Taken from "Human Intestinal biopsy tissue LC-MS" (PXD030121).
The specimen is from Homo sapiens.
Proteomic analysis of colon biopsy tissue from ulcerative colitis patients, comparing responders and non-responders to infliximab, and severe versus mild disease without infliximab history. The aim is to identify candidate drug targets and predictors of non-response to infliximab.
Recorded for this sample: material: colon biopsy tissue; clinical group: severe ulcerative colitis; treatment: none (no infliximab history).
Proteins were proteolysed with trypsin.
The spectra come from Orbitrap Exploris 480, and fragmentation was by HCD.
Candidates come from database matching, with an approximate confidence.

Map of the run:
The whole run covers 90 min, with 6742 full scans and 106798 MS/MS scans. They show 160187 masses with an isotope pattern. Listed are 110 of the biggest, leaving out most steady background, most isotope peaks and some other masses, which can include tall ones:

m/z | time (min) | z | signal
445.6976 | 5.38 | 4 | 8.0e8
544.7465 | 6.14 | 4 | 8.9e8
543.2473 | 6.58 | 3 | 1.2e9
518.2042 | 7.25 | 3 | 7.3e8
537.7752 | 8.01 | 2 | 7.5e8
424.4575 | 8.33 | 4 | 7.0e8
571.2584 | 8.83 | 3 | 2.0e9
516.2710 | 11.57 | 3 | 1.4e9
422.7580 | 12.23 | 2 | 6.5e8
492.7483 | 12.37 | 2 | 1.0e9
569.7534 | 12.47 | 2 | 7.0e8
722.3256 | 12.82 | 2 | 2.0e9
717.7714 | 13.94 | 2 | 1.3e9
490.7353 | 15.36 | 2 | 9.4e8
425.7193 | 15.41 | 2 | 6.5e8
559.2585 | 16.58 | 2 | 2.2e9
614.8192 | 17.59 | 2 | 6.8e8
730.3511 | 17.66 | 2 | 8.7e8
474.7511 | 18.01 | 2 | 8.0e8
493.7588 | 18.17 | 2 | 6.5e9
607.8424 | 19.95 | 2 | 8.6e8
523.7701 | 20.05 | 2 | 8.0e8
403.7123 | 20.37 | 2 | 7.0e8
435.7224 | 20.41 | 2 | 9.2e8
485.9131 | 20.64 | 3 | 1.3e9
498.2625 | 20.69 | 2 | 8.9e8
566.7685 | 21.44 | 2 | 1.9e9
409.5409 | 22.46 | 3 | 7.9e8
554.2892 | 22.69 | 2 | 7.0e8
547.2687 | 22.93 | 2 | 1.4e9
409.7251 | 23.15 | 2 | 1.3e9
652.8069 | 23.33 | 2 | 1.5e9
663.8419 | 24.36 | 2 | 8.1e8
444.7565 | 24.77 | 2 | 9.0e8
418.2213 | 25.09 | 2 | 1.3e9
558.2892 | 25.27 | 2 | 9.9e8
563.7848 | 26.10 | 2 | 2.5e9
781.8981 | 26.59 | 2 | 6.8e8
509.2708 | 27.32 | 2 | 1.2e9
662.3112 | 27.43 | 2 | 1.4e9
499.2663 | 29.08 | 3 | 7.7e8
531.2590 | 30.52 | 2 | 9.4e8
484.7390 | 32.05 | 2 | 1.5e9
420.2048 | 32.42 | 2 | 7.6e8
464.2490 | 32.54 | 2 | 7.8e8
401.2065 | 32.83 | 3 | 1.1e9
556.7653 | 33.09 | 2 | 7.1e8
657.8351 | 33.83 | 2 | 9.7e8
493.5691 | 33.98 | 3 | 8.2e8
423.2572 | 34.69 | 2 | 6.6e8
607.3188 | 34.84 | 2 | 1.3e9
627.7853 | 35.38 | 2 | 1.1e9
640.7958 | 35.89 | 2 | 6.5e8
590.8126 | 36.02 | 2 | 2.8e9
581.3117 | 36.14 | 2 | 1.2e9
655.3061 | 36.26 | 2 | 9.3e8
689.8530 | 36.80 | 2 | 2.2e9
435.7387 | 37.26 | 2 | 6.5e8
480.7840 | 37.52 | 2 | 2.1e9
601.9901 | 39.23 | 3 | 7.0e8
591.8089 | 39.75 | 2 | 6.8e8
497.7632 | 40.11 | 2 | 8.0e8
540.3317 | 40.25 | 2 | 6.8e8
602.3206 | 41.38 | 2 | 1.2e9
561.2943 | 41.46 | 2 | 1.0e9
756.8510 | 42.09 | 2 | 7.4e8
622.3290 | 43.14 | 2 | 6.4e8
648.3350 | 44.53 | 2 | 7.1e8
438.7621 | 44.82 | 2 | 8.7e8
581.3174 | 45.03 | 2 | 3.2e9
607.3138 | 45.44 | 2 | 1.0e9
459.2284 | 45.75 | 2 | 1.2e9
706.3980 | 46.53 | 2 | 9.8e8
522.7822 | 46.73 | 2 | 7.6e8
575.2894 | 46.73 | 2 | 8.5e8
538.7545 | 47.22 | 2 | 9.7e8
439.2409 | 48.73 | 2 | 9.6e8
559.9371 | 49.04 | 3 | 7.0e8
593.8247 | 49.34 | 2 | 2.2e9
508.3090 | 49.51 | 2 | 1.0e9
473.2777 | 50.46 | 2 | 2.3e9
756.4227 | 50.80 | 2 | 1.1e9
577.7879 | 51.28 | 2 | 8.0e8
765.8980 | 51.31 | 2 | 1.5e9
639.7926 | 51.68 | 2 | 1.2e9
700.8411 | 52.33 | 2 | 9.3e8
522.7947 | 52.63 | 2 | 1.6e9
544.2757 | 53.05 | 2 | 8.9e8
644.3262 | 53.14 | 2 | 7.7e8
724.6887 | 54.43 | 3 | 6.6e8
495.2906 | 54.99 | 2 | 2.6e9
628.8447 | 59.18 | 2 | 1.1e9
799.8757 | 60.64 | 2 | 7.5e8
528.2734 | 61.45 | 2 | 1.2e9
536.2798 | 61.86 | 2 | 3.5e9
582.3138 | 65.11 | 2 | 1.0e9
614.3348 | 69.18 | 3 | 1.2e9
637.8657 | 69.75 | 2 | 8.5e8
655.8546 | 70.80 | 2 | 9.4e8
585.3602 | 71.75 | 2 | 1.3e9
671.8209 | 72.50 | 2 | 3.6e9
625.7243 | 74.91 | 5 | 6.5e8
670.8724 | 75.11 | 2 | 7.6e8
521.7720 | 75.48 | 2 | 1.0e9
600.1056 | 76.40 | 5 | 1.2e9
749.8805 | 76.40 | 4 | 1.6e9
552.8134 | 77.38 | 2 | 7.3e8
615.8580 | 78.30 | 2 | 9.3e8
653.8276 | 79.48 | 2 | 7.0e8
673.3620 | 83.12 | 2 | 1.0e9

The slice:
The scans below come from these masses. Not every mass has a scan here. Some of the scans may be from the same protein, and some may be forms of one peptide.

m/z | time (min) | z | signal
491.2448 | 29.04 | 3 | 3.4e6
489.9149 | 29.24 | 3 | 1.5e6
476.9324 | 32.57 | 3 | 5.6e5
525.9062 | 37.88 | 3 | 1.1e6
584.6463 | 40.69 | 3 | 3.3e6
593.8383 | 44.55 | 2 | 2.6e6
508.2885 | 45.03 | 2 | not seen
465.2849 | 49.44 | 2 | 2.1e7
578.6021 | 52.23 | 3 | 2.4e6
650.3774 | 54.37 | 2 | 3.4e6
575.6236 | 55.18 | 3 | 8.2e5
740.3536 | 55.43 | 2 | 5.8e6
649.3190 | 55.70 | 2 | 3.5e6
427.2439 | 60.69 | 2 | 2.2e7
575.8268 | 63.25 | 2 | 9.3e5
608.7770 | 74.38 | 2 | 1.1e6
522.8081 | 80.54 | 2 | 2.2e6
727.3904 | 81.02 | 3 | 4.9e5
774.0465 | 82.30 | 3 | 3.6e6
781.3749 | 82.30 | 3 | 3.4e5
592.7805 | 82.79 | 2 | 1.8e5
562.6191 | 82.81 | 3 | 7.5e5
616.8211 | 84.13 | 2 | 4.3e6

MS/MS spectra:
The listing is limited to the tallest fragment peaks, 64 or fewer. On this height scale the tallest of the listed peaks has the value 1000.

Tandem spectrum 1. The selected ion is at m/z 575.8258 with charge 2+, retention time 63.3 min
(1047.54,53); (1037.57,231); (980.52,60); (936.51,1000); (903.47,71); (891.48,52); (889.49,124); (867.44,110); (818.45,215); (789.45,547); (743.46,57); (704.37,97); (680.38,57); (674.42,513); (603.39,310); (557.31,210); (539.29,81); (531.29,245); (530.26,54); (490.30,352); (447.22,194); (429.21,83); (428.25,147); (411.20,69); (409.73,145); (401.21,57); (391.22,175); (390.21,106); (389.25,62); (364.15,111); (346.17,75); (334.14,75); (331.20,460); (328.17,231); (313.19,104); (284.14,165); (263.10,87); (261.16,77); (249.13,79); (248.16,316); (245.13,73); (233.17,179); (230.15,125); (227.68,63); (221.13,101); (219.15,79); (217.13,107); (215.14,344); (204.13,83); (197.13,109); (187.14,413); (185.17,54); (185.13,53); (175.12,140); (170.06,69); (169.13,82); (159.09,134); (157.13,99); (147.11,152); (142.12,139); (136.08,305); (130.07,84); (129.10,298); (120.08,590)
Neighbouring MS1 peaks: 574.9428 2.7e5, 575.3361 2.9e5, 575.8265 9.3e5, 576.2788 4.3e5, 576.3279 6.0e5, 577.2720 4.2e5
Peak identities: 175.12: y1, 389.25: y3, 490.30: y4, 603.39: y5, 674.42: y6, 789.45: y7, 936.51: y8, 1037.57: y9, 215.14: b2, 197.13: b2-H2O, 530.26: b5-H2O, 187.14: a2, 157.13: int(AI-CO), 185.13: int(AI), 263.10: int(FD), 334.14: int(FDA), 364.15: int(TFD), 447.22: int(FDAI), 120.08: immonium F
Ranking:
  LTFDAITTIR (prob. 50%)
  LTFDAITTLR (prob. 50%)
These differ only by I and L, which have the same mass.
Source protein: Neutrophil collagenase (MMP8, P22894) (or a close relative)

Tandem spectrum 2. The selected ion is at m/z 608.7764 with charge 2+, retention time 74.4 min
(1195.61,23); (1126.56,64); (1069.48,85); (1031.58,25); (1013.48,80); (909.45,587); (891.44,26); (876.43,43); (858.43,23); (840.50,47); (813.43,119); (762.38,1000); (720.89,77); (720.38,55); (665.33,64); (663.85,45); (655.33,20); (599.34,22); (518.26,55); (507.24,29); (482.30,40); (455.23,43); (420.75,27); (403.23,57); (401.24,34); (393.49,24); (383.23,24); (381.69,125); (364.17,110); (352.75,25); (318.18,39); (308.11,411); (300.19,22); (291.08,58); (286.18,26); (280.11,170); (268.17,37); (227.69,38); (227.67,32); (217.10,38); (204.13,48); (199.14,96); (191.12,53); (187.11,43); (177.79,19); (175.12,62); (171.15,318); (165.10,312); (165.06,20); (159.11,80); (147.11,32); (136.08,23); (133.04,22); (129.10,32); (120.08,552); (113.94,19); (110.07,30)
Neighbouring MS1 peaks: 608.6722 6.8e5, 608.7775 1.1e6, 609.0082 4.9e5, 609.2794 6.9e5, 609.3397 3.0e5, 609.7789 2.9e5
Peak identities: 175.12: y1, 403.23: y3, 518.26: y4, 665.33: y5, 762.38: y6, 381.69: y6(2+), 909.45: y7, 1069.48: y8, 308.11: b2, 891.44: y7-H2O, 280.11: a2, 120.08: immonium F, 133.04: immonium C(cam)
Ranking:
  FC[Carbamidomethyl]FPFDVER (prob. 99%)
Source protein: DENN domain-containing protein 1B (DENND1B, Q6P3S1) (or a close relative)

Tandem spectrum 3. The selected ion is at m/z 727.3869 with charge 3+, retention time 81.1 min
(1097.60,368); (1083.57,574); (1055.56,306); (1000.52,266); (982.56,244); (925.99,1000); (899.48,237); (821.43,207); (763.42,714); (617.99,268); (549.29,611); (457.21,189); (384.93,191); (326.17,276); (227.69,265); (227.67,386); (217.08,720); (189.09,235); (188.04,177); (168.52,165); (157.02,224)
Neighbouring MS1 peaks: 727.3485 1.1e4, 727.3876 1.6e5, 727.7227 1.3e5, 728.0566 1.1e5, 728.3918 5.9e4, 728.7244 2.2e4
Peak identities: 899.48: y8, 1000.52: y9, 1097.60: y10, 549.29: y10(2+), 925.99: y17(2+), 217.08: b2, 1083.57: b10, 189.09: a2
Ranking:
  SELPLDPLPVPTEEGNPLLK with a sodium ion in place of a proton (+21.982 Da) (unlocalised) (prob. 40%)
  another sequence or form (prob. 60%)
Source protein: Neutral amino acid transporter B(0) (SLC1A5, Q15758), if the peptide is right

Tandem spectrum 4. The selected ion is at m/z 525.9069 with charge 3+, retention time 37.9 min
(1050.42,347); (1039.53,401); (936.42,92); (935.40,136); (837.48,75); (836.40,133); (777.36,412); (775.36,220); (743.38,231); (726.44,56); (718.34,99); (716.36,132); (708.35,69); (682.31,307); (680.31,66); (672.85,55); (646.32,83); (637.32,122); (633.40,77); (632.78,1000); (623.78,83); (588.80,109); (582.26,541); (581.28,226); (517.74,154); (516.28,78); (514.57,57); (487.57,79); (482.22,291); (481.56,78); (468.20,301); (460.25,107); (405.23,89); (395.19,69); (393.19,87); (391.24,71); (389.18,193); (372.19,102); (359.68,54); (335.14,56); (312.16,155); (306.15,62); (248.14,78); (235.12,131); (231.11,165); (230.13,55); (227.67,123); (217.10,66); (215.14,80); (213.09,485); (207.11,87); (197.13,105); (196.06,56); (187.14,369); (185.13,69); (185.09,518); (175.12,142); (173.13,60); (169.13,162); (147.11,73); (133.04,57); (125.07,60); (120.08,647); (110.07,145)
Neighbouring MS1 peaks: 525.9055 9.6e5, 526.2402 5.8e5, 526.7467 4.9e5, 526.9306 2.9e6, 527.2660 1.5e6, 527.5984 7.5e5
Peak identities: 175.12: y1, 335.14: y2, 482.22: y3, 581.28: y4, 718.34: y5, 359.68: y5(2+), 775.36: y6, 935.40: y7, 468.20: y7(2+), 1050.42: y8, 582.26: y9(2+), 632.78: y10(2+), 682.31: y11(2+), 213.09: b2, 312.16: b3, 623.78: y10-H2O(2+), 395.19: b4-H2O, 185.09: a2, 169.13: int(PV-CO), 187.14: int(TI-CO), 197.13: int(PV), 215.14: int(TI), 110.07: immonium H, 120.08: immonium F, 133.04: immonium C(cam)
Ranking:
  DPVTIDC[Carbamidomethyl]GHVFC[Carbamidomethyl]R (prob. 99%)
Source protein: Tripartite motif-containing protein 26 (TRIM26, Q12899)

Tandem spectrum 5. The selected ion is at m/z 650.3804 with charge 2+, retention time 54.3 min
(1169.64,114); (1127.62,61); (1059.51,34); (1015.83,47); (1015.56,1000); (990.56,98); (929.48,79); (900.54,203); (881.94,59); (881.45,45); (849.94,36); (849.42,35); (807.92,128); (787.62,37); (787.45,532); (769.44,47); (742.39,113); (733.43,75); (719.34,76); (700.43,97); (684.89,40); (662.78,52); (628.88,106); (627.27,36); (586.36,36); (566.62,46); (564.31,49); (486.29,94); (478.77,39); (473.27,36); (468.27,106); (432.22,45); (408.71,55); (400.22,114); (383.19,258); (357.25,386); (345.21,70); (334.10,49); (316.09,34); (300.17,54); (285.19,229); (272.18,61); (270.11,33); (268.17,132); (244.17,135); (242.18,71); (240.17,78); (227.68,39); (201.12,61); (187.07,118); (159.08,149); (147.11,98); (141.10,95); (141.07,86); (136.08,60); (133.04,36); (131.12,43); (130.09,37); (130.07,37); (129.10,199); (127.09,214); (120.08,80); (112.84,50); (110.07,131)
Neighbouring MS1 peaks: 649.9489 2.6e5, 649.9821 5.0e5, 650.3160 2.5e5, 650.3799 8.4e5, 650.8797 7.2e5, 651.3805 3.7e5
Peak identities: 147.11: y1, 357.25: y3, 486.29: y4, 700.43: y6, 787.45: y7, 900.54: y8, 1015.56: y9, 285.19: b2, 400.22: b3, 129.10: y1-H2O, 130.09: y1-NH3, 242.18: y2-H2O, 468.27: y4-H2O, 769.44: y7-H2O, 1169.64: y10-NH3, 268.17: b2-NH3, 383.19: b3-NH3, 201.12: int(LS)
Ranking:
  IK[Carbamyl]DLSTIEPLK (prob. 65%)
  LK[Carbamyl]DISTLEPLK (prob. 20%)
These differ only by I and L, which have the same mass.
Source protein: Acidic leucine-rich nuclear phosphoprotein 32 family member A (ANP32A, P39687) (or a close relative)

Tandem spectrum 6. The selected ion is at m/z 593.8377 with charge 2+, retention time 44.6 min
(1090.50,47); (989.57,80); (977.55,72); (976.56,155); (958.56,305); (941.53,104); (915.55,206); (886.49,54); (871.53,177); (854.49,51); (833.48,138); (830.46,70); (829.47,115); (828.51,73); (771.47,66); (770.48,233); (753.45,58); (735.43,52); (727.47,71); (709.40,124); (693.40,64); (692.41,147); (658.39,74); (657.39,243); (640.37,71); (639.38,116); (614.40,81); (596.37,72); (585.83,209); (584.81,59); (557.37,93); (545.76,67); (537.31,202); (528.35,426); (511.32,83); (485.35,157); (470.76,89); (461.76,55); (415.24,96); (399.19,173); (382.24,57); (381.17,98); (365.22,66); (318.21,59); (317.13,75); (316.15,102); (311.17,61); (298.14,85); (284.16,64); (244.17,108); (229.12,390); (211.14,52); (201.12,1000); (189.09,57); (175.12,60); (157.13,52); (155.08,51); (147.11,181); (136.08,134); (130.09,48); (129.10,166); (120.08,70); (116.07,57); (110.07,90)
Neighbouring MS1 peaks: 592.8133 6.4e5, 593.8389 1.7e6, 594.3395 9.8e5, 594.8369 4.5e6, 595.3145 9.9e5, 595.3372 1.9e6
Peak identities: 147.11: y1, 318.21: y2, 528.35: y4, 657.39: y5, 770.48: y6, 871.53: y7, 958.56: y8, 229.12: b2, 316.15: b3, 129.10: y1-H2O, 130.09: y1-NH3, 511.32: y4-NH3, 639.38: y5-H2O, 640.37: y5-NH3, 753.45: y6-NH3, 941.53: y8-NH3, 298.14: b3-H2O, 399.19: b4-H2O, 201.12: a2, 189.09: int(ST), 211.14: int(PL), 382.24: int(PLK[Carbamyl])
Ranking:
  DLSTIEPLK[Carbamyl]K (prob. 65%)
  DISTLEPLK[Carbamyl]K (prob. 20%)
These differ only by I and L, which have the same mass.
Source protein: Acidic leucine-rich nuclear phosphoprotein 32 family member A (ANP32A, P39687) (or a close relative)

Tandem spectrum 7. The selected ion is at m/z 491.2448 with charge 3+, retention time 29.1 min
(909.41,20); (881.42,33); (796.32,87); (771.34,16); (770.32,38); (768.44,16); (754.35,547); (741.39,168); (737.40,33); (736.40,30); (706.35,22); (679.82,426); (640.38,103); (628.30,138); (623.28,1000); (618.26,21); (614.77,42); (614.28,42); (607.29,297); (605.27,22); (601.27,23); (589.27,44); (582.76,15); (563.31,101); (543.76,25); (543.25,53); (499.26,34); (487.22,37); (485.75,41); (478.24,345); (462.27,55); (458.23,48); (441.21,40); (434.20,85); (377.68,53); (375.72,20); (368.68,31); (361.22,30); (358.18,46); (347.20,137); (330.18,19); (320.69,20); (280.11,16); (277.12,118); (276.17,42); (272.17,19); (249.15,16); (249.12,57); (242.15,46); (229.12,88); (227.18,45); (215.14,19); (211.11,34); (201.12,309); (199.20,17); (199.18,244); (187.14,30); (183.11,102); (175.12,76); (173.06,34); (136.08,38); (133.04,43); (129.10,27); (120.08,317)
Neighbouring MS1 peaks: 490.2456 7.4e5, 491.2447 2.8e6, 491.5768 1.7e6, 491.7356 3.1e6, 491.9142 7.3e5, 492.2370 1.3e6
Peak identities: 175.12: y1, 361.22: y3, 462.27: y4, 563.31: y5, 623.28: y11(2+), 679.82: y12(2+), 227.18: b2, 796.32: b7, 909.41: b8, 614.28: y11-H2O(2+), 614.77: y11-NH3(2+), 199.18: a2, 881.42: a8, 133.04: immonium C(cam)
Ranking:
  IIC[Carbamidomethyl]DNTGITTVSR and a sodium ion in place of a proton (+21.982 Da), position not fixed by the fragments (prob. 90%)
Source protein: Eosinophil peroxidase (EPX, P11678)

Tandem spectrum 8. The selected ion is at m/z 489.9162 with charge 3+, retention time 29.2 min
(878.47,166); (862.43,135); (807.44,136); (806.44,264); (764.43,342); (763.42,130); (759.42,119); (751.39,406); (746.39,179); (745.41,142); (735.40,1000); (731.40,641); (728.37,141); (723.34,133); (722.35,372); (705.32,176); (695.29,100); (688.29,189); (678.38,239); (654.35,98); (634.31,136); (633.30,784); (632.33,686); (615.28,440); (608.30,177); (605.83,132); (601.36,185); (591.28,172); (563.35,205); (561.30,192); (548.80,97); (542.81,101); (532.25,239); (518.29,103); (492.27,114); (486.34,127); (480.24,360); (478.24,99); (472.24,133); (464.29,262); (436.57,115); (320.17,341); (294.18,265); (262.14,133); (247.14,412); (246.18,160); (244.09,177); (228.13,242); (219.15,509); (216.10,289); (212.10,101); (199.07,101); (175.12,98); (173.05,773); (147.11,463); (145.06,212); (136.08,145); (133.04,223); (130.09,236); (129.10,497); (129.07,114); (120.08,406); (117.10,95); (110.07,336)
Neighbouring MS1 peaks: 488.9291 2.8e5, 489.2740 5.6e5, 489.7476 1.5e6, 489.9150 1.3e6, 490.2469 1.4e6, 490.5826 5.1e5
Peak identities: 147.11: y1, 518.29: y5, 632.33: y6, 745.41: y7, 492.27: y9(2+), 548.80: y10(2+), 605.83: y11(2+), 654.35: y12(2+), 436.57: y12(3+), 723.34: b6, 129.10: y1-H2O, 130.09: y1-NH3, 705.32: b6-H2O, 133.04: a1, 110.07: immonium H
Ranking:
  C[Carbamidomethyl]PNLTHLNLSGNK (prob. 99%)
Source protein: Acidic leucine-rich nuclear phosphoprotein 32 family member A (ANP32A, P39687)
Probably mixed in: DGAGDVAFVK [z=2] - 173.05: b2, 244.09: b3, 246.18: y2, 464.29: y4, 563.35: y5, 678.38: y6, 735.40: y7

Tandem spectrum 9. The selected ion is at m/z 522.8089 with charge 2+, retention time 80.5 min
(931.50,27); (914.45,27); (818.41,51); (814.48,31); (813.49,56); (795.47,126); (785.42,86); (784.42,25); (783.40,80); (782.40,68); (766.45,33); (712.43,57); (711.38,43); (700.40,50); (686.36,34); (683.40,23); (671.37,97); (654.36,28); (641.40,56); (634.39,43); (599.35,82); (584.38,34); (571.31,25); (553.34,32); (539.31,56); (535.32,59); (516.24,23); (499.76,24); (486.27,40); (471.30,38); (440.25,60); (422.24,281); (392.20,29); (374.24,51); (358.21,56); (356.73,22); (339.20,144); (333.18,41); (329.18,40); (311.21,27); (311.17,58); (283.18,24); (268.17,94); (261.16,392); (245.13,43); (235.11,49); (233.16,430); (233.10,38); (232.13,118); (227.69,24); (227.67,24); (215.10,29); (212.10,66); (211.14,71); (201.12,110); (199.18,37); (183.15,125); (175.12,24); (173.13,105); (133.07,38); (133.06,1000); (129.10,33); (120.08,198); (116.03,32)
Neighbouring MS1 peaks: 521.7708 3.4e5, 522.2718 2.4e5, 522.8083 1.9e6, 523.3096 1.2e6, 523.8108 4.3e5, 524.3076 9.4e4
Peak identities: 133.06: y1, 232.13: y2, 333.18: y3, 671.37: y7, 261.16: b2, 374.24: b3, 471.30: b4, 584.38: b5, 641.40: b6, 712.43: b7, 813.49: b8, 116.03: y1-NH3, 215.10: y2-NH3, 795.47: b8-H2O, 233.16: a2, 173.13: int(TV-CO), 183.15: int(LP-CO), 201.12: int(TV), 211.14: int(LP), 268.17: int(PIG), 329.18: int(GATV), 339.20: int(PIGA), 440.25: int(PIGAT), 120.08: immonium F
Ranking:
  FILPIGATVN (prob. 99%)
Source protein: Neutral amino acid transporter B(0) (SLC1A5, Q15758) (or a close relative)

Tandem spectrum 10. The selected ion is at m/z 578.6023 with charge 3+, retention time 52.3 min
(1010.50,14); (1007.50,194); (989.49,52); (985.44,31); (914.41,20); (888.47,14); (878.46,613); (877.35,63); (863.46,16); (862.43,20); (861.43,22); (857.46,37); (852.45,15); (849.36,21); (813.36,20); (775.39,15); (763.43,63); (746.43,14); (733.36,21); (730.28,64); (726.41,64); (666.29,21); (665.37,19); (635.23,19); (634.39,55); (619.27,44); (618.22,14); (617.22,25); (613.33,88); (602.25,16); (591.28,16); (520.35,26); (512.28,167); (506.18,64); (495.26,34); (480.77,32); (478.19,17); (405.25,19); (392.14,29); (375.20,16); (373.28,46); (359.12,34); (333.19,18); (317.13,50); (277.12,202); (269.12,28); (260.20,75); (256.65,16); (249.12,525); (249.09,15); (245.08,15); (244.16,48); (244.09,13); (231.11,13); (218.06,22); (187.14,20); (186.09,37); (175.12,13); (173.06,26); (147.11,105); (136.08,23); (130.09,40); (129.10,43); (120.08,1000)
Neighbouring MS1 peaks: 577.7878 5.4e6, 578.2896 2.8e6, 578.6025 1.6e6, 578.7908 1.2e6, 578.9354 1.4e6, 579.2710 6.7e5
Peak identities: 147.11: y1, 244.16: y2, 512.28: y5, 256.65: y5(2+), 613.33: y6, 726.41: y7, 857.46: y8, 218.06: b2, 317.13: b3, 730.28: b8, 877.35: b9, 129.10: y1-H2O, 130.09: y1-NH3, 849.36: a9, 269.12: int(PGN), 120.08: immonium F
Ranking:
  C[Carbamidomethyl]GVPDSGGFMLTPGNPK (prob. 99%)
Source protein: Neutrophil collagenase (MMP8, P22894)
Probably mixed in: FEDENFILK [z=2] - 260.20: y2, 277.12: b2, 373.28: y3, 392.14: b3, 520.35: y4, 634.39: y5, 635.23: b5, 763.43: y6, 878.46: y7, 1007.50: y8

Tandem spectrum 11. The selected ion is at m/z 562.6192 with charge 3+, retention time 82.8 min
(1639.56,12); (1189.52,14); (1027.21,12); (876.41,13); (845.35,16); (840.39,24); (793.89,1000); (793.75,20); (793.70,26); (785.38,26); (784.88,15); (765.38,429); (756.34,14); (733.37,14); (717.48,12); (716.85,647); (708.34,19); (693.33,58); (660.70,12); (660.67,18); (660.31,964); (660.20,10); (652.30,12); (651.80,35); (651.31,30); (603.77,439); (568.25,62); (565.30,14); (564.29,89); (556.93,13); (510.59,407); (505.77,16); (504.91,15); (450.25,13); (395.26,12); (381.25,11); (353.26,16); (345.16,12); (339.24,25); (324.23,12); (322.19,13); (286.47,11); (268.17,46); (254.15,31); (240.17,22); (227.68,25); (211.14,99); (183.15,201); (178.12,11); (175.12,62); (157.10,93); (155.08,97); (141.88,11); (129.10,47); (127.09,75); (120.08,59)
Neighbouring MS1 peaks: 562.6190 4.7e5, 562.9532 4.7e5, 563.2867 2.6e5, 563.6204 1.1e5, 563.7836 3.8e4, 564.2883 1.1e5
Peak identities: no assignments
Ranking: unknown

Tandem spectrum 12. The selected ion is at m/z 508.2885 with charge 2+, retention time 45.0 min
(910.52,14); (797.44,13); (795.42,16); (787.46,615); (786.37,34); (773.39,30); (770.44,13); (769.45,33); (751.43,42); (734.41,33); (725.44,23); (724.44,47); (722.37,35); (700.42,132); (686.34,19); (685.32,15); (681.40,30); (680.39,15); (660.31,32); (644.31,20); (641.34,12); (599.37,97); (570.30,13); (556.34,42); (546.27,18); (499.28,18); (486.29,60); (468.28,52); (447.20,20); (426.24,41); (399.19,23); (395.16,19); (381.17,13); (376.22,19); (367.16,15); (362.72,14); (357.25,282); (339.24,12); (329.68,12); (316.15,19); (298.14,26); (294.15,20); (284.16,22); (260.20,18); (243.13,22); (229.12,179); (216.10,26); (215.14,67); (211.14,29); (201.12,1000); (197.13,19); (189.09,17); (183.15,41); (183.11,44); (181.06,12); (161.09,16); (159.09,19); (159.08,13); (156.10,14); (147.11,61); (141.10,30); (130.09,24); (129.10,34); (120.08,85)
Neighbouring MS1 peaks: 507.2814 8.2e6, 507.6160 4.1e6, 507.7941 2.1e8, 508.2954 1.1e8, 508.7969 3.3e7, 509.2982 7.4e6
Peak identities: 147.11: y1, 260.20: y2, 357.25: y3, 486.29: y4, 599.37: y5, 700.42: y6, 787.46: y7, 229.12: b2, 316.15: b3, 129.10: y1-H2O, 130.09: y1-NH3, 339.24: y3-H2O, 468.28: y4-H2O, 769.45: y7-H2O, 298.14: b3-H2O, 399.19: b4-H2O, 201.12: a2, 499.28: prec-H2O(2+), 161.09: int(ST-CO), 183.15: int(PL-CO), 189.09: int(ST), 197.13: int(TI-H2O), 211.14: int(PL), 215.14: int(TI), 243.13: int(IE)
Ranking:
  DLSTIEPLK (prob. 50%)
  DISTLEPLK (prob. 50%)
These differ only by I and L, which have the same mass.
Source protein: Acidic leucine-rich nuclear phosphoprotein 32 family member A (ANP32A, P39687) (or a close relative)

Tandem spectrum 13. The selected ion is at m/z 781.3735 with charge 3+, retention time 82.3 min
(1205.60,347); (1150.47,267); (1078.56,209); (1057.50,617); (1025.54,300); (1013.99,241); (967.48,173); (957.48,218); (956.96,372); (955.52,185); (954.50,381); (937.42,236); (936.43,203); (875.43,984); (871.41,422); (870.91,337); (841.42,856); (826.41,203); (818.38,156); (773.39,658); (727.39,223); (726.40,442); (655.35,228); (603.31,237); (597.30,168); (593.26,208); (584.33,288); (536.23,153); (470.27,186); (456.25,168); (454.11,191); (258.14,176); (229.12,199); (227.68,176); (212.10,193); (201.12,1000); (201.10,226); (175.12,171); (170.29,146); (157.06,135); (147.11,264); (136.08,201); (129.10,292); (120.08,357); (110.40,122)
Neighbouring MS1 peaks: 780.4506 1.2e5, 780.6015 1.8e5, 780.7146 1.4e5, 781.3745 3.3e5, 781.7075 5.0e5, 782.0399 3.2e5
Peak identities: no assignments
Ranking: no reliable match

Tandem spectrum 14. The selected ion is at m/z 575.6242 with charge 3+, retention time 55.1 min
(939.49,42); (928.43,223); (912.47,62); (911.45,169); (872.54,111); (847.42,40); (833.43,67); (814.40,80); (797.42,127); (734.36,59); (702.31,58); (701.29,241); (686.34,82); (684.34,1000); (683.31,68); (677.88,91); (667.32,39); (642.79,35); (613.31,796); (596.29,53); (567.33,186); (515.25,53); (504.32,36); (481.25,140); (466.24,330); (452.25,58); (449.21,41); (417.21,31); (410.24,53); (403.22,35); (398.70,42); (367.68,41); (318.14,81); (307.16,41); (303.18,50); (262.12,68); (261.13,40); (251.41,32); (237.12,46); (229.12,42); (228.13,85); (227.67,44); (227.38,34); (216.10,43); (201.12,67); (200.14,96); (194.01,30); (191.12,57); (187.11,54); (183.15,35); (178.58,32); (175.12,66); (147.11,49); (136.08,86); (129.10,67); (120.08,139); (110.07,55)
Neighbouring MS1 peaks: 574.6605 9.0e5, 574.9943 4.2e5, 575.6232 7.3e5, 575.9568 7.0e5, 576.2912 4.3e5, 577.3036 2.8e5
Peak identities: 175.12: y1, 303.18: y2, 466.24: y3, 613.31: y4, 307.16: y4(2+), 684.34: y5, 797.42: y6, 201.12: b2, 515.25: b5, 814.40: b8, 928.43: b9, 449.21: y3-NH3, 596.29: y4-NH3, 667.32: y5-NH3, 683.31: b7-H2O, 200.14: int(IN-CO), 216.10: int(SQ), 228.13: int(IN), 229.12: int(DI), 120.08: immonium F, 136.08: immonium Y
Ranking:
  ISQGEADINIAFYQR (prob. 99%)
Source protein: Neutrophil collagenase (MMP8, P22894)

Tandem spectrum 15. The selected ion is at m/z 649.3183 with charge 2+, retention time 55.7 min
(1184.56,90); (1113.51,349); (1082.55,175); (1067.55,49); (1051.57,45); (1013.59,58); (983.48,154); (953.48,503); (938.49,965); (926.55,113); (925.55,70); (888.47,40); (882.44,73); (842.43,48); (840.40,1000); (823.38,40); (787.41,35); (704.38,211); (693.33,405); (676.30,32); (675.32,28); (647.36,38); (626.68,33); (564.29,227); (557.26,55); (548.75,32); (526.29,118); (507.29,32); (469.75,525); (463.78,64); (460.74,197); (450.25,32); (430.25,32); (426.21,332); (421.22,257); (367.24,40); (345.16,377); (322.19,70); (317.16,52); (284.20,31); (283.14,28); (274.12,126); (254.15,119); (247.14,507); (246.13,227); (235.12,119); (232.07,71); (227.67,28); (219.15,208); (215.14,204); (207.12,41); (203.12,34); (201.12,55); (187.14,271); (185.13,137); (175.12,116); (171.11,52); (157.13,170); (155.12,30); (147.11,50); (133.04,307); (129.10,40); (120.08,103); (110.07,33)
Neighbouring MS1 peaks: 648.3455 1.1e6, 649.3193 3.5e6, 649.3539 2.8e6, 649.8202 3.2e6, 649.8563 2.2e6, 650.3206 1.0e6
Peak identities: 175.12: y1, 322.19: y2, 450.25: y3, 564.29: y4, 693.33: y5, 840.40: y6, 953.48: y7, 1113.51: y8, 557.26: y8(2+), 1184.56: y9, 185.13: b2, 345.16: b3, 675.32: y5-H2O, 676.30: y5-NH3, 823.38: y6-NH3, 157.13: a2, 317.16: a3, 120.08: immonium F, 133.04: immonium C(cam)
Ranking:
  LAC[Carbamidomethyl]LFENQFR (prob. 99%)
Source protein: Eosinophil peroxidase (EPX, P11678)

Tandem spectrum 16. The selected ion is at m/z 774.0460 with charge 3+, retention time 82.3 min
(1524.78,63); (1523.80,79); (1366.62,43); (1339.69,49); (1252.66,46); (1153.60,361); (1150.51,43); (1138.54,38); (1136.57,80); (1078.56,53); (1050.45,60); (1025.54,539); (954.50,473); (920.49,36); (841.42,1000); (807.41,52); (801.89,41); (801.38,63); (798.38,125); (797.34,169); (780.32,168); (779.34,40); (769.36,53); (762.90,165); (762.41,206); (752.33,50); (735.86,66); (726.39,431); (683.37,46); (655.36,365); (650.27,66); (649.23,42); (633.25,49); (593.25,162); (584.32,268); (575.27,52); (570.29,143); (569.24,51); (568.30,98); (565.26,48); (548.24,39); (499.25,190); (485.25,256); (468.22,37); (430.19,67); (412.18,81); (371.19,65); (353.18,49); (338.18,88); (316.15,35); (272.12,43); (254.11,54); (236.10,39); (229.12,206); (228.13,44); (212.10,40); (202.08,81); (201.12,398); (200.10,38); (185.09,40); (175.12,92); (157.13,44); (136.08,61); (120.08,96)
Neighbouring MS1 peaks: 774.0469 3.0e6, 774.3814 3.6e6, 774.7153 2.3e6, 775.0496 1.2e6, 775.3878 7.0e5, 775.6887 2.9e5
Peak identities: 175.12: y1, 338.18: y2, 485.25: y3, 584.32: y4, 655.36: y5, 726.39: y6, 841.42: y7, 954.50: y8, 1025.54: y9, 1153.60: y10, 1252.66: y11, 1339.69: y12, 229.12: b2, 316.15: b3, 430.19: b4, 593.25: b5, 650.27: b6, 797.34: b7, 1366.62: b13, 468.22: y3-NH3, 1136.57: y10-NH3, 568.30: y10-H2O(2+), 412.18: b4-H2O, 633.25: b6-NH3, 779.34: b7-H2O, 780.32: b7-NH3, 1050.45: b10-H2O, 201.12: a2, 565.26: a5, 185.09: int(PS), 200.10: int(QA), 202.08: int(SN), 228.13: int(VQ), 254.11: int(PSS-H2O), 272.12: int(PSS), 371.19: int(PSSV), 499.25: int(PSSVQ), 570.29: int(PSSVQA), 120.08: immonium F, 136.08: immonium Y
Ranking:
  DISNYGFPSSVQAIDAAVFYR (prob. 99%)
Source protein: Neutrophil collagenase (MMP8, P22894)

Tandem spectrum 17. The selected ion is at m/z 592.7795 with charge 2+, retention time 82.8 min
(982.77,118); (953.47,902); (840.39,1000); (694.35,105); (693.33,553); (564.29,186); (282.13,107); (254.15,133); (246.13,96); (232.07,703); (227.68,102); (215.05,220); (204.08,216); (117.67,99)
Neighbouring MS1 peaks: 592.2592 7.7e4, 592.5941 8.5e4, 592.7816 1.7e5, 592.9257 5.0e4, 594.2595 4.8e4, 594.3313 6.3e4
Against scan 15, the neutral mass is about 113.08 Da lighter. The peaks in common include that scan's y4, y5, y6 and y7. Shifted by that mass: that scan's b3 to 232.07 (b2 here).
Peak identities: 564.29: y4, 693.33: y5, 840.39: y6, 953.47: y7, 232.07: b2, 204.08: a2
Ranking:
  AC[Carbamidomethyl]LFENQFR (prob. 99%)
Source protein: Eosinophil peroxidase (EPX, P11678)

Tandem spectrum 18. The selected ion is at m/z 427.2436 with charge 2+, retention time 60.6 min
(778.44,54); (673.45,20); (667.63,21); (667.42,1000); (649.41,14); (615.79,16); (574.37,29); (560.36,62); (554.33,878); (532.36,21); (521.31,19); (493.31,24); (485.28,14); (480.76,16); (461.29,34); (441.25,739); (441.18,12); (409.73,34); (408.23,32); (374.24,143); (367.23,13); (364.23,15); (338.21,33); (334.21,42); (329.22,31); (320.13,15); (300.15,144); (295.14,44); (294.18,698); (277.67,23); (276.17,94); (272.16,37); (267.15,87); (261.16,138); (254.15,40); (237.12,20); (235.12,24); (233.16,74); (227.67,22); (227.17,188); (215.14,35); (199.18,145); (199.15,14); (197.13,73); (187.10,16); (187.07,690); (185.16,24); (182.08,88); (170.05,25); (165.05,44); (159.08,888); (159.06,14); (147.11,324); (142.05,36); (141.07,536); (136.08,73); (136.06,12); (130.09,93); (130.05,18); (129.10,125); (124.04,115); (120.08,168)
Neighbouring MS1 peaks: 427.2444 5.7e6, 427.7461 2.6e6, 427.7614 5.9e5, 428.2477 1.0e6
Peak identities: 147.11: y1, 294.18: y2, 441.25: y3, 554.33: y4, 277.67: y4(2+), 667.42: y5, 334.21: y5(2+), 187.07: b2, 300.15: b3, 129.10: y1-H2O, 130.09: y1-NH3, 276.17: y2-H2O, 778.44: y6-H2O, 159.08: a2, 272.16: a3, 199.18: int(IL-CO), 227.17: int(IL), 233.16: int(LF-CO), 261.16: int(LF), 267.15: int(FF-CO), 295.14: int(FF), 374.24: int(ILF), 408.23: int(LFF), 521.31: int(ILFF), 120.08: immonium F
Ranking:
  GEILFFK (prob. 99%)
Source protein: Neutrophil collagenase (MMP8, P22894)

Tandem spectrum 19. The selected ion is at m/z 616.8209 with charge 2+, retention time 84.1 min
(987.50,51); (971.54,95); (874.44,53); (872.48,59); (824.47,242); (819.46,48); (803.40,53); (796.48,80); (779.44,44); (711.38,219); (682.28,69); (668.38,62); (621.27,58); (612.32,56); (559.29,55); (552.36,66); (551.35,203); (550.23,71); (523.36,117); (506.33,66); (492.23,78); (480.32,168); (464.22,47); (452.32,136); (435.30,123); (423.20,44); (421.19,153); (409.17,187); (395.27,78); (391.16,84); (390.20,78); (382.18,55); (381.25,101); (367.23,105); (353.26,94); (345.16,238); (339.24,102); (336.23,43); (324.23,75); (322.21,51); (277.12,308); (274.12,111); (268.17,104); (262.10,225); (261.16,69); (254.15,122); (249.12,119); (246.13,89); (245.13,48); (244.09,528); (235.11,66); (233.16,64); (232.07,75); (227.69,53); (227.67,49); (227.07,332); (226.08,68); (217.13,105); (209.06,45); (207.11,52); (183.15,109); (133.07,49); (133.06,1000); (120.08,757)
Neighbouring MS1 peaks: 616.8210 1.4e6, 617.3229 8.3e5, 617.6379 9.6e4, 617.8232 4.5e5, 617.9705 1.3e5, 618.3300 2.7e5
Peak identities: 133.06: y1, 262.10: y2, 409.17: y3, 682.28: y5, 254.15: b3, 367.23: b4, 480.32: b5, 551.35: b6, 711.38: b7, 824.47: b8, 971.54: b9, 244.09: y2-H2O, 391.16: y3-H2O, 339.24: a4, 452.32: a5, 523.36: a6, 796.48: a8, 232.07: int(AC[Carbamidomethyl]), 233.16: int(LF-CO), 246.13: int(C[Carbamidomethyl]L-CO), 249.12: int(FE-CO), 261.16: int(LF), 268.17: int(GPL), 274.12: int(C[Carbamidomethyl]L), 277.12: int(FE), 324.23: int(PLL), 345.16: int(LAC[Carbamidomethyl]), 381.25: int(GPLL), 390.20: int(LFE), 395.27: int(PLLA), 421.19: int(C[Carbamidomethyl]LF), 492.23: int(AC[Carbamidomethyl]LF), 550.23: int(C[Carbamidomethyl]LFE), 668.38: int(PLLAC[Carbamidomethyl]L), 120.08: immonium F
Ranking:
  VGPLLAC[Carbamidomethyl]LFEN (prob. 99%)
Source protein: Eosinophil peroxidase (EPX, P11678)

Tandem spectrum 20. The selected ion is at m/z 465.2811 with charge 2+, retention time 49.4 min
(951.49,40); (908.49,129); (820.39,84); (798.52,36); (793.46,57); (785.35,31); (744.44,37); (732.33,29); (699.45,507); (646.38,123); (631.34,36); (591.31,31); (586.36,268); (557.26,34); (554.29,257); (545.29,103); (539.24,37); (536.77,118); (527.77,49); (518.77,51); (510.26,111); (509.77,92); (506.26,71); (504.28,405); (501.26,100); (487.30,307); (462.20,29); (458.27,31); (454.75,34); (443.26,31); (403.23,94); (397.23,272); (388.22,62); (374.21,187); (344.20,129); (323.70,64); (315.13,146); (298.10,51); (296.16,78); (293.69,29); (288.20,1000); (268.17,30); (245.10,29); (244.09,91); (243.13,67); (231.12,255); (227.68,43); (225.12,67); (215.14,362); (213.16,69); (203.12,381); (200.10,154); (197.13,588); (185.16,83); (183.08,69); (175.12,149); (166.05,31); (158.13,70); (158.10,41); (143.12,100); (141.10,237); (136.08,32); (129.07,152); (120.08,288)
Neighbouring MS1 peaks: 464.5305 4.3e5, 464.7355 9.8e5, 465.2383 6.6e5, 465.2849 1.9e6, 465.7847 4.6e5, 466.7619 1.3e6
Peak identities: 175.12: y1, 374.21: y4, 487.30: y5, 586.36: y6, 293.69: y6(2+), 699.45: y7, 798.52: y8, 231.12: b2, 344.20: b3, 443.26: b4, 203.12: a2, 200.10: int(GAA)
Ranking:
  MVLVLGAAR (prob. 99%)
Source protein: Mixed lineage kinase domain-like protein (MLKL, Q8NB16)

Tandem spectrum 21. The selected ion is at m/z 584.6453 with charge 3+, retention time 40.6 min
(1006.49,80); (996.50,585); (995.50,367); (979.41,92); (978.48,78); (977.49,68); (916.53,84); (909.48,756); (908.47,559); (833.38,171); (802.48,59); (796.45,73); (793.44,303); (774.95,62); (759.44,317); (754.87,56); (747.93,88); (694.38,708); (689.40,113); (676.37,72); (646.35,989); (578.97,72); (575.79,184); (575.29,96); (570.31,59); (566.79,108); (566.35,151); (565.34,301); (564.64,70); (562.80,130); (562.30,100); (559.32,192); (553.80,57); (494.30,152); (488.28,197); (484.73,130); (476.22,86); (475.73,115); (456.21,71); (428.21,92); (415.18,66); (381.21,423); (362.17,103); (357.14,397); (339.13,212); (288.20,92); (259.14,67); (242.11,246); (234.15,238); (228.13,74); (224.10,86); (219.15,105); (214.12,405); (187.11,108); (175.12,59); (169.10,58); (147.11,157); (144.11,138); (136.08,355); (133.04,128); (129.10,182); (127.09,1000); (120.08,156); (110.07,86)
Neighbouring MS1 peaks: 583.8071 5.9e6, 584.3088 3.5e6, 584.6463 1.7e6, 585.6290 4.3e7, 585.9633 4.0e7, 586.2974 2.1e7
Peak identities: 147.11: y1, 689.40: y6, 802.48: y7, 916.53: y8, 747.93: y13(2+), 796.45: y14(2+), 362.17: b6(2+), 475.73: b8(2+), 575.79: b10(2+), 129.10: y1-H2O, 566.79: b10-H2O(2+), 133.04: a1, 578.97: prec-NH3(3+), 110.07: immonium H
Ranking:
  C[Carbamidomethyl]PNLTHLNLSGNK[Carbamyl]IK (prob. 40%)
  another sequence or form (prob. 60%)
Source protein: Acidic leucine-rich nuclear phosphoprotein 32 family member A (ANP32A, P39687), if the peptide is right

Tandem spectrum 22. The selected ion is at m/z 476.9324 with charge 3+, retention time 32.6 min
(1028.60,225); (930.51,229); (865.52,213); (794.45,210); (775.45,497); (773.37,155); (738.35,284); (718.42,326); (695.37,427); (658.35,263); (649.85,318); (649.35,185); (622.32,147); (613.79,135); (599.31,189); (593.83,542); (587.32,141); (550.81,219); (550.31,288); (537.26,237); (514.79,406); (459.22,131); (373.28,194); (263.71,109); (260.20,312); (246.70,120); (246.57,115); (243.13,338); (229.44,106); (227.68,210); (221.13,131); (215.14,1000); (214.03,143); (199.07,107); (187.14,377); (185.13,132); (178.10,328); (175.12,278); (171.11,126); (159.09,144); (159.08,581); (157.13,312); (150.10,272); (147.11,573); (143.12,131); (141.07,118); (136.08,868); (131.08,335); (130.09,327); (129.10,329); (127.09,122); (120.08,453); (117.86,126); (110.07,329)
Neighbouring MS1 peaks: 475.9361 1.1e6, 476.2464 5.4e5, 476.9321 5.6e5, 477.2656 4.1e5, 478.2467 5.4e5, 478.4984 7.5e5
Peak identities: 147.11: y1, 260.20: y2, 373.28: y3, 187.14: y3(2+), 865.52: y7, 1028.60: y8, 514.79: y8(2+), 550.31: y9(2+), 593.83: y10(2+), 658.35: y11(2+), 243.13: b2, 129.10: y1-H2O, 130.09: y1-NH3, 649.35: y11-H2O(2+), 215.14: a2, 131.08: int(SA-CO), 141.07: int(SA-H2O), 159.08: int(SA), 110.07: immonium H, 136.08: immonium Y
Ranking:
  LESAYQNHLILK (prob. 99%)
Source protein: Anoctamin-10 (ANO10, Q9NW15)

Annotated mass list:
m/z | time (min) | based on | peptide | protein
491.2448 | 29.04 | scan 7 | IIC[Carbamidomethyl]DNTGITTVSR + a sodium ion in place of a proton (+21.982 Da) (site open) | EPX
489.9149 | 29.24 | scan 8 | C[Carbamidomethyl]PNLTHLNLSGNK | ANP32A
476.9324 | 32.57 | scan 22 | LESAYQNHLILK | ANO10
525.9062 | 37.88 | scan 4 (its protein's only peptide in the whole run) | DPVTIDC[Carbamidomethyl]GHVFC[Carbamidomethyl]R | TRIM26 (rests on one peptide)
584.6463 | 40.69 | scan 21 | C[Carbamidomethyl]PNLTHLNLSGNK[Carbamyl]IK (only a guess) | ANP32A, if the peptide is right
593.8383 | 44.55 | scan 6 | DLSTIEPLK[Carbamyl]K (I or L uncertain) | ANP32A (or a close relative)
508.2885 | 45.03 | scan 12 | DLSTIEPLK (I or L uncertain) | ANP32A (or a close relative)
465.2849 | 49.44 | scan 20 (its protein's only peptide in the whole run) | MVLVLGAAR | MLKL (rests on one peptide)
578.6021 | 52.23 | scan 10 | C[Carbamidomethyl]GVPDSGGFMLTPGNPK | MMP8
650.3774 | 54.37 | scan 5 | IK[Carbamyl]DLSTIEPLK (I or L uncertain) | ANP32A (or a close relative)
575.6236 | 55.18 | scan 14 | ISQGEADINIAFYQR | MMP8
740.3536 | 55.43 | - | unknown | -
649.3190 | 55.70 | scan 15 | LAC[Carbamidomethyl]LFENQFR | EPX
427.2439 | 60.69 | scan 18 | GEILFFK | MMP8
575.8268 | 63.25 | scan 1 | LTFDAITTIR (I or L uncertain) | MMP8 (or a close relative)
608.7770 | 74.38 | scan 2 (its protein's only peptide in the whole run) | FC[Carbamidomethyl]FPFDVER | DENND1B (or a close relative) (rests on one peptide)
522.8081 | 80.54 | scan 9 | FILPIGATVN | SLC1A5 (or a close relative)
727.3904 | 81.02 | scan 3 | SELPLDPLPVPTEEGNPLLK + a sodium ion in place of a proton (+21.982 Da) (site open) (only a guess) | SLC1A5, if the peptide is right
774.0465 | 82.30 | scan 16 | DISNYGFPSSVQAIDAAVFYR | MMP8
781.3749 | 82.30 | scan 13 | unknown | -
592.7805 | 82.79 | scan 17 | AC[Carbamidomethyl]LFENQFR | EPX
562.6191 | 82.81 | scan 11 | unknown | -
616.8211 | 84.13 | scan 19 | VGPLLAC[Carbamidomethyl]LFEN | EPX

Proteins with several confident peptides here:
- Scans 1, 10, 14, 16 and 18: 5 peptides of Neutrophil collagenase (MMP8, P22894). These scans cover residues 91-107, 151-165, 283-299 and 364-384 of its 467 residues. 1 of the peptides could also come from a close relative.
- Scans 5, 6, 8 and 12: 4 peptides of Acidic leucine-rich nuclear phosphoprotein 32 family member A (ANP32A, P39687). These scans cover residues 87-111 of its 249 residues. 3 of the peptides could also come from a close relative. Scan 21 may belong here too.
- Scans 7, 15, 17 and 19: 4 peptides of Eosinophil peroxidase (EPX, P11678). These scans cover residues 629-642 and 674-686 of its 715 residues.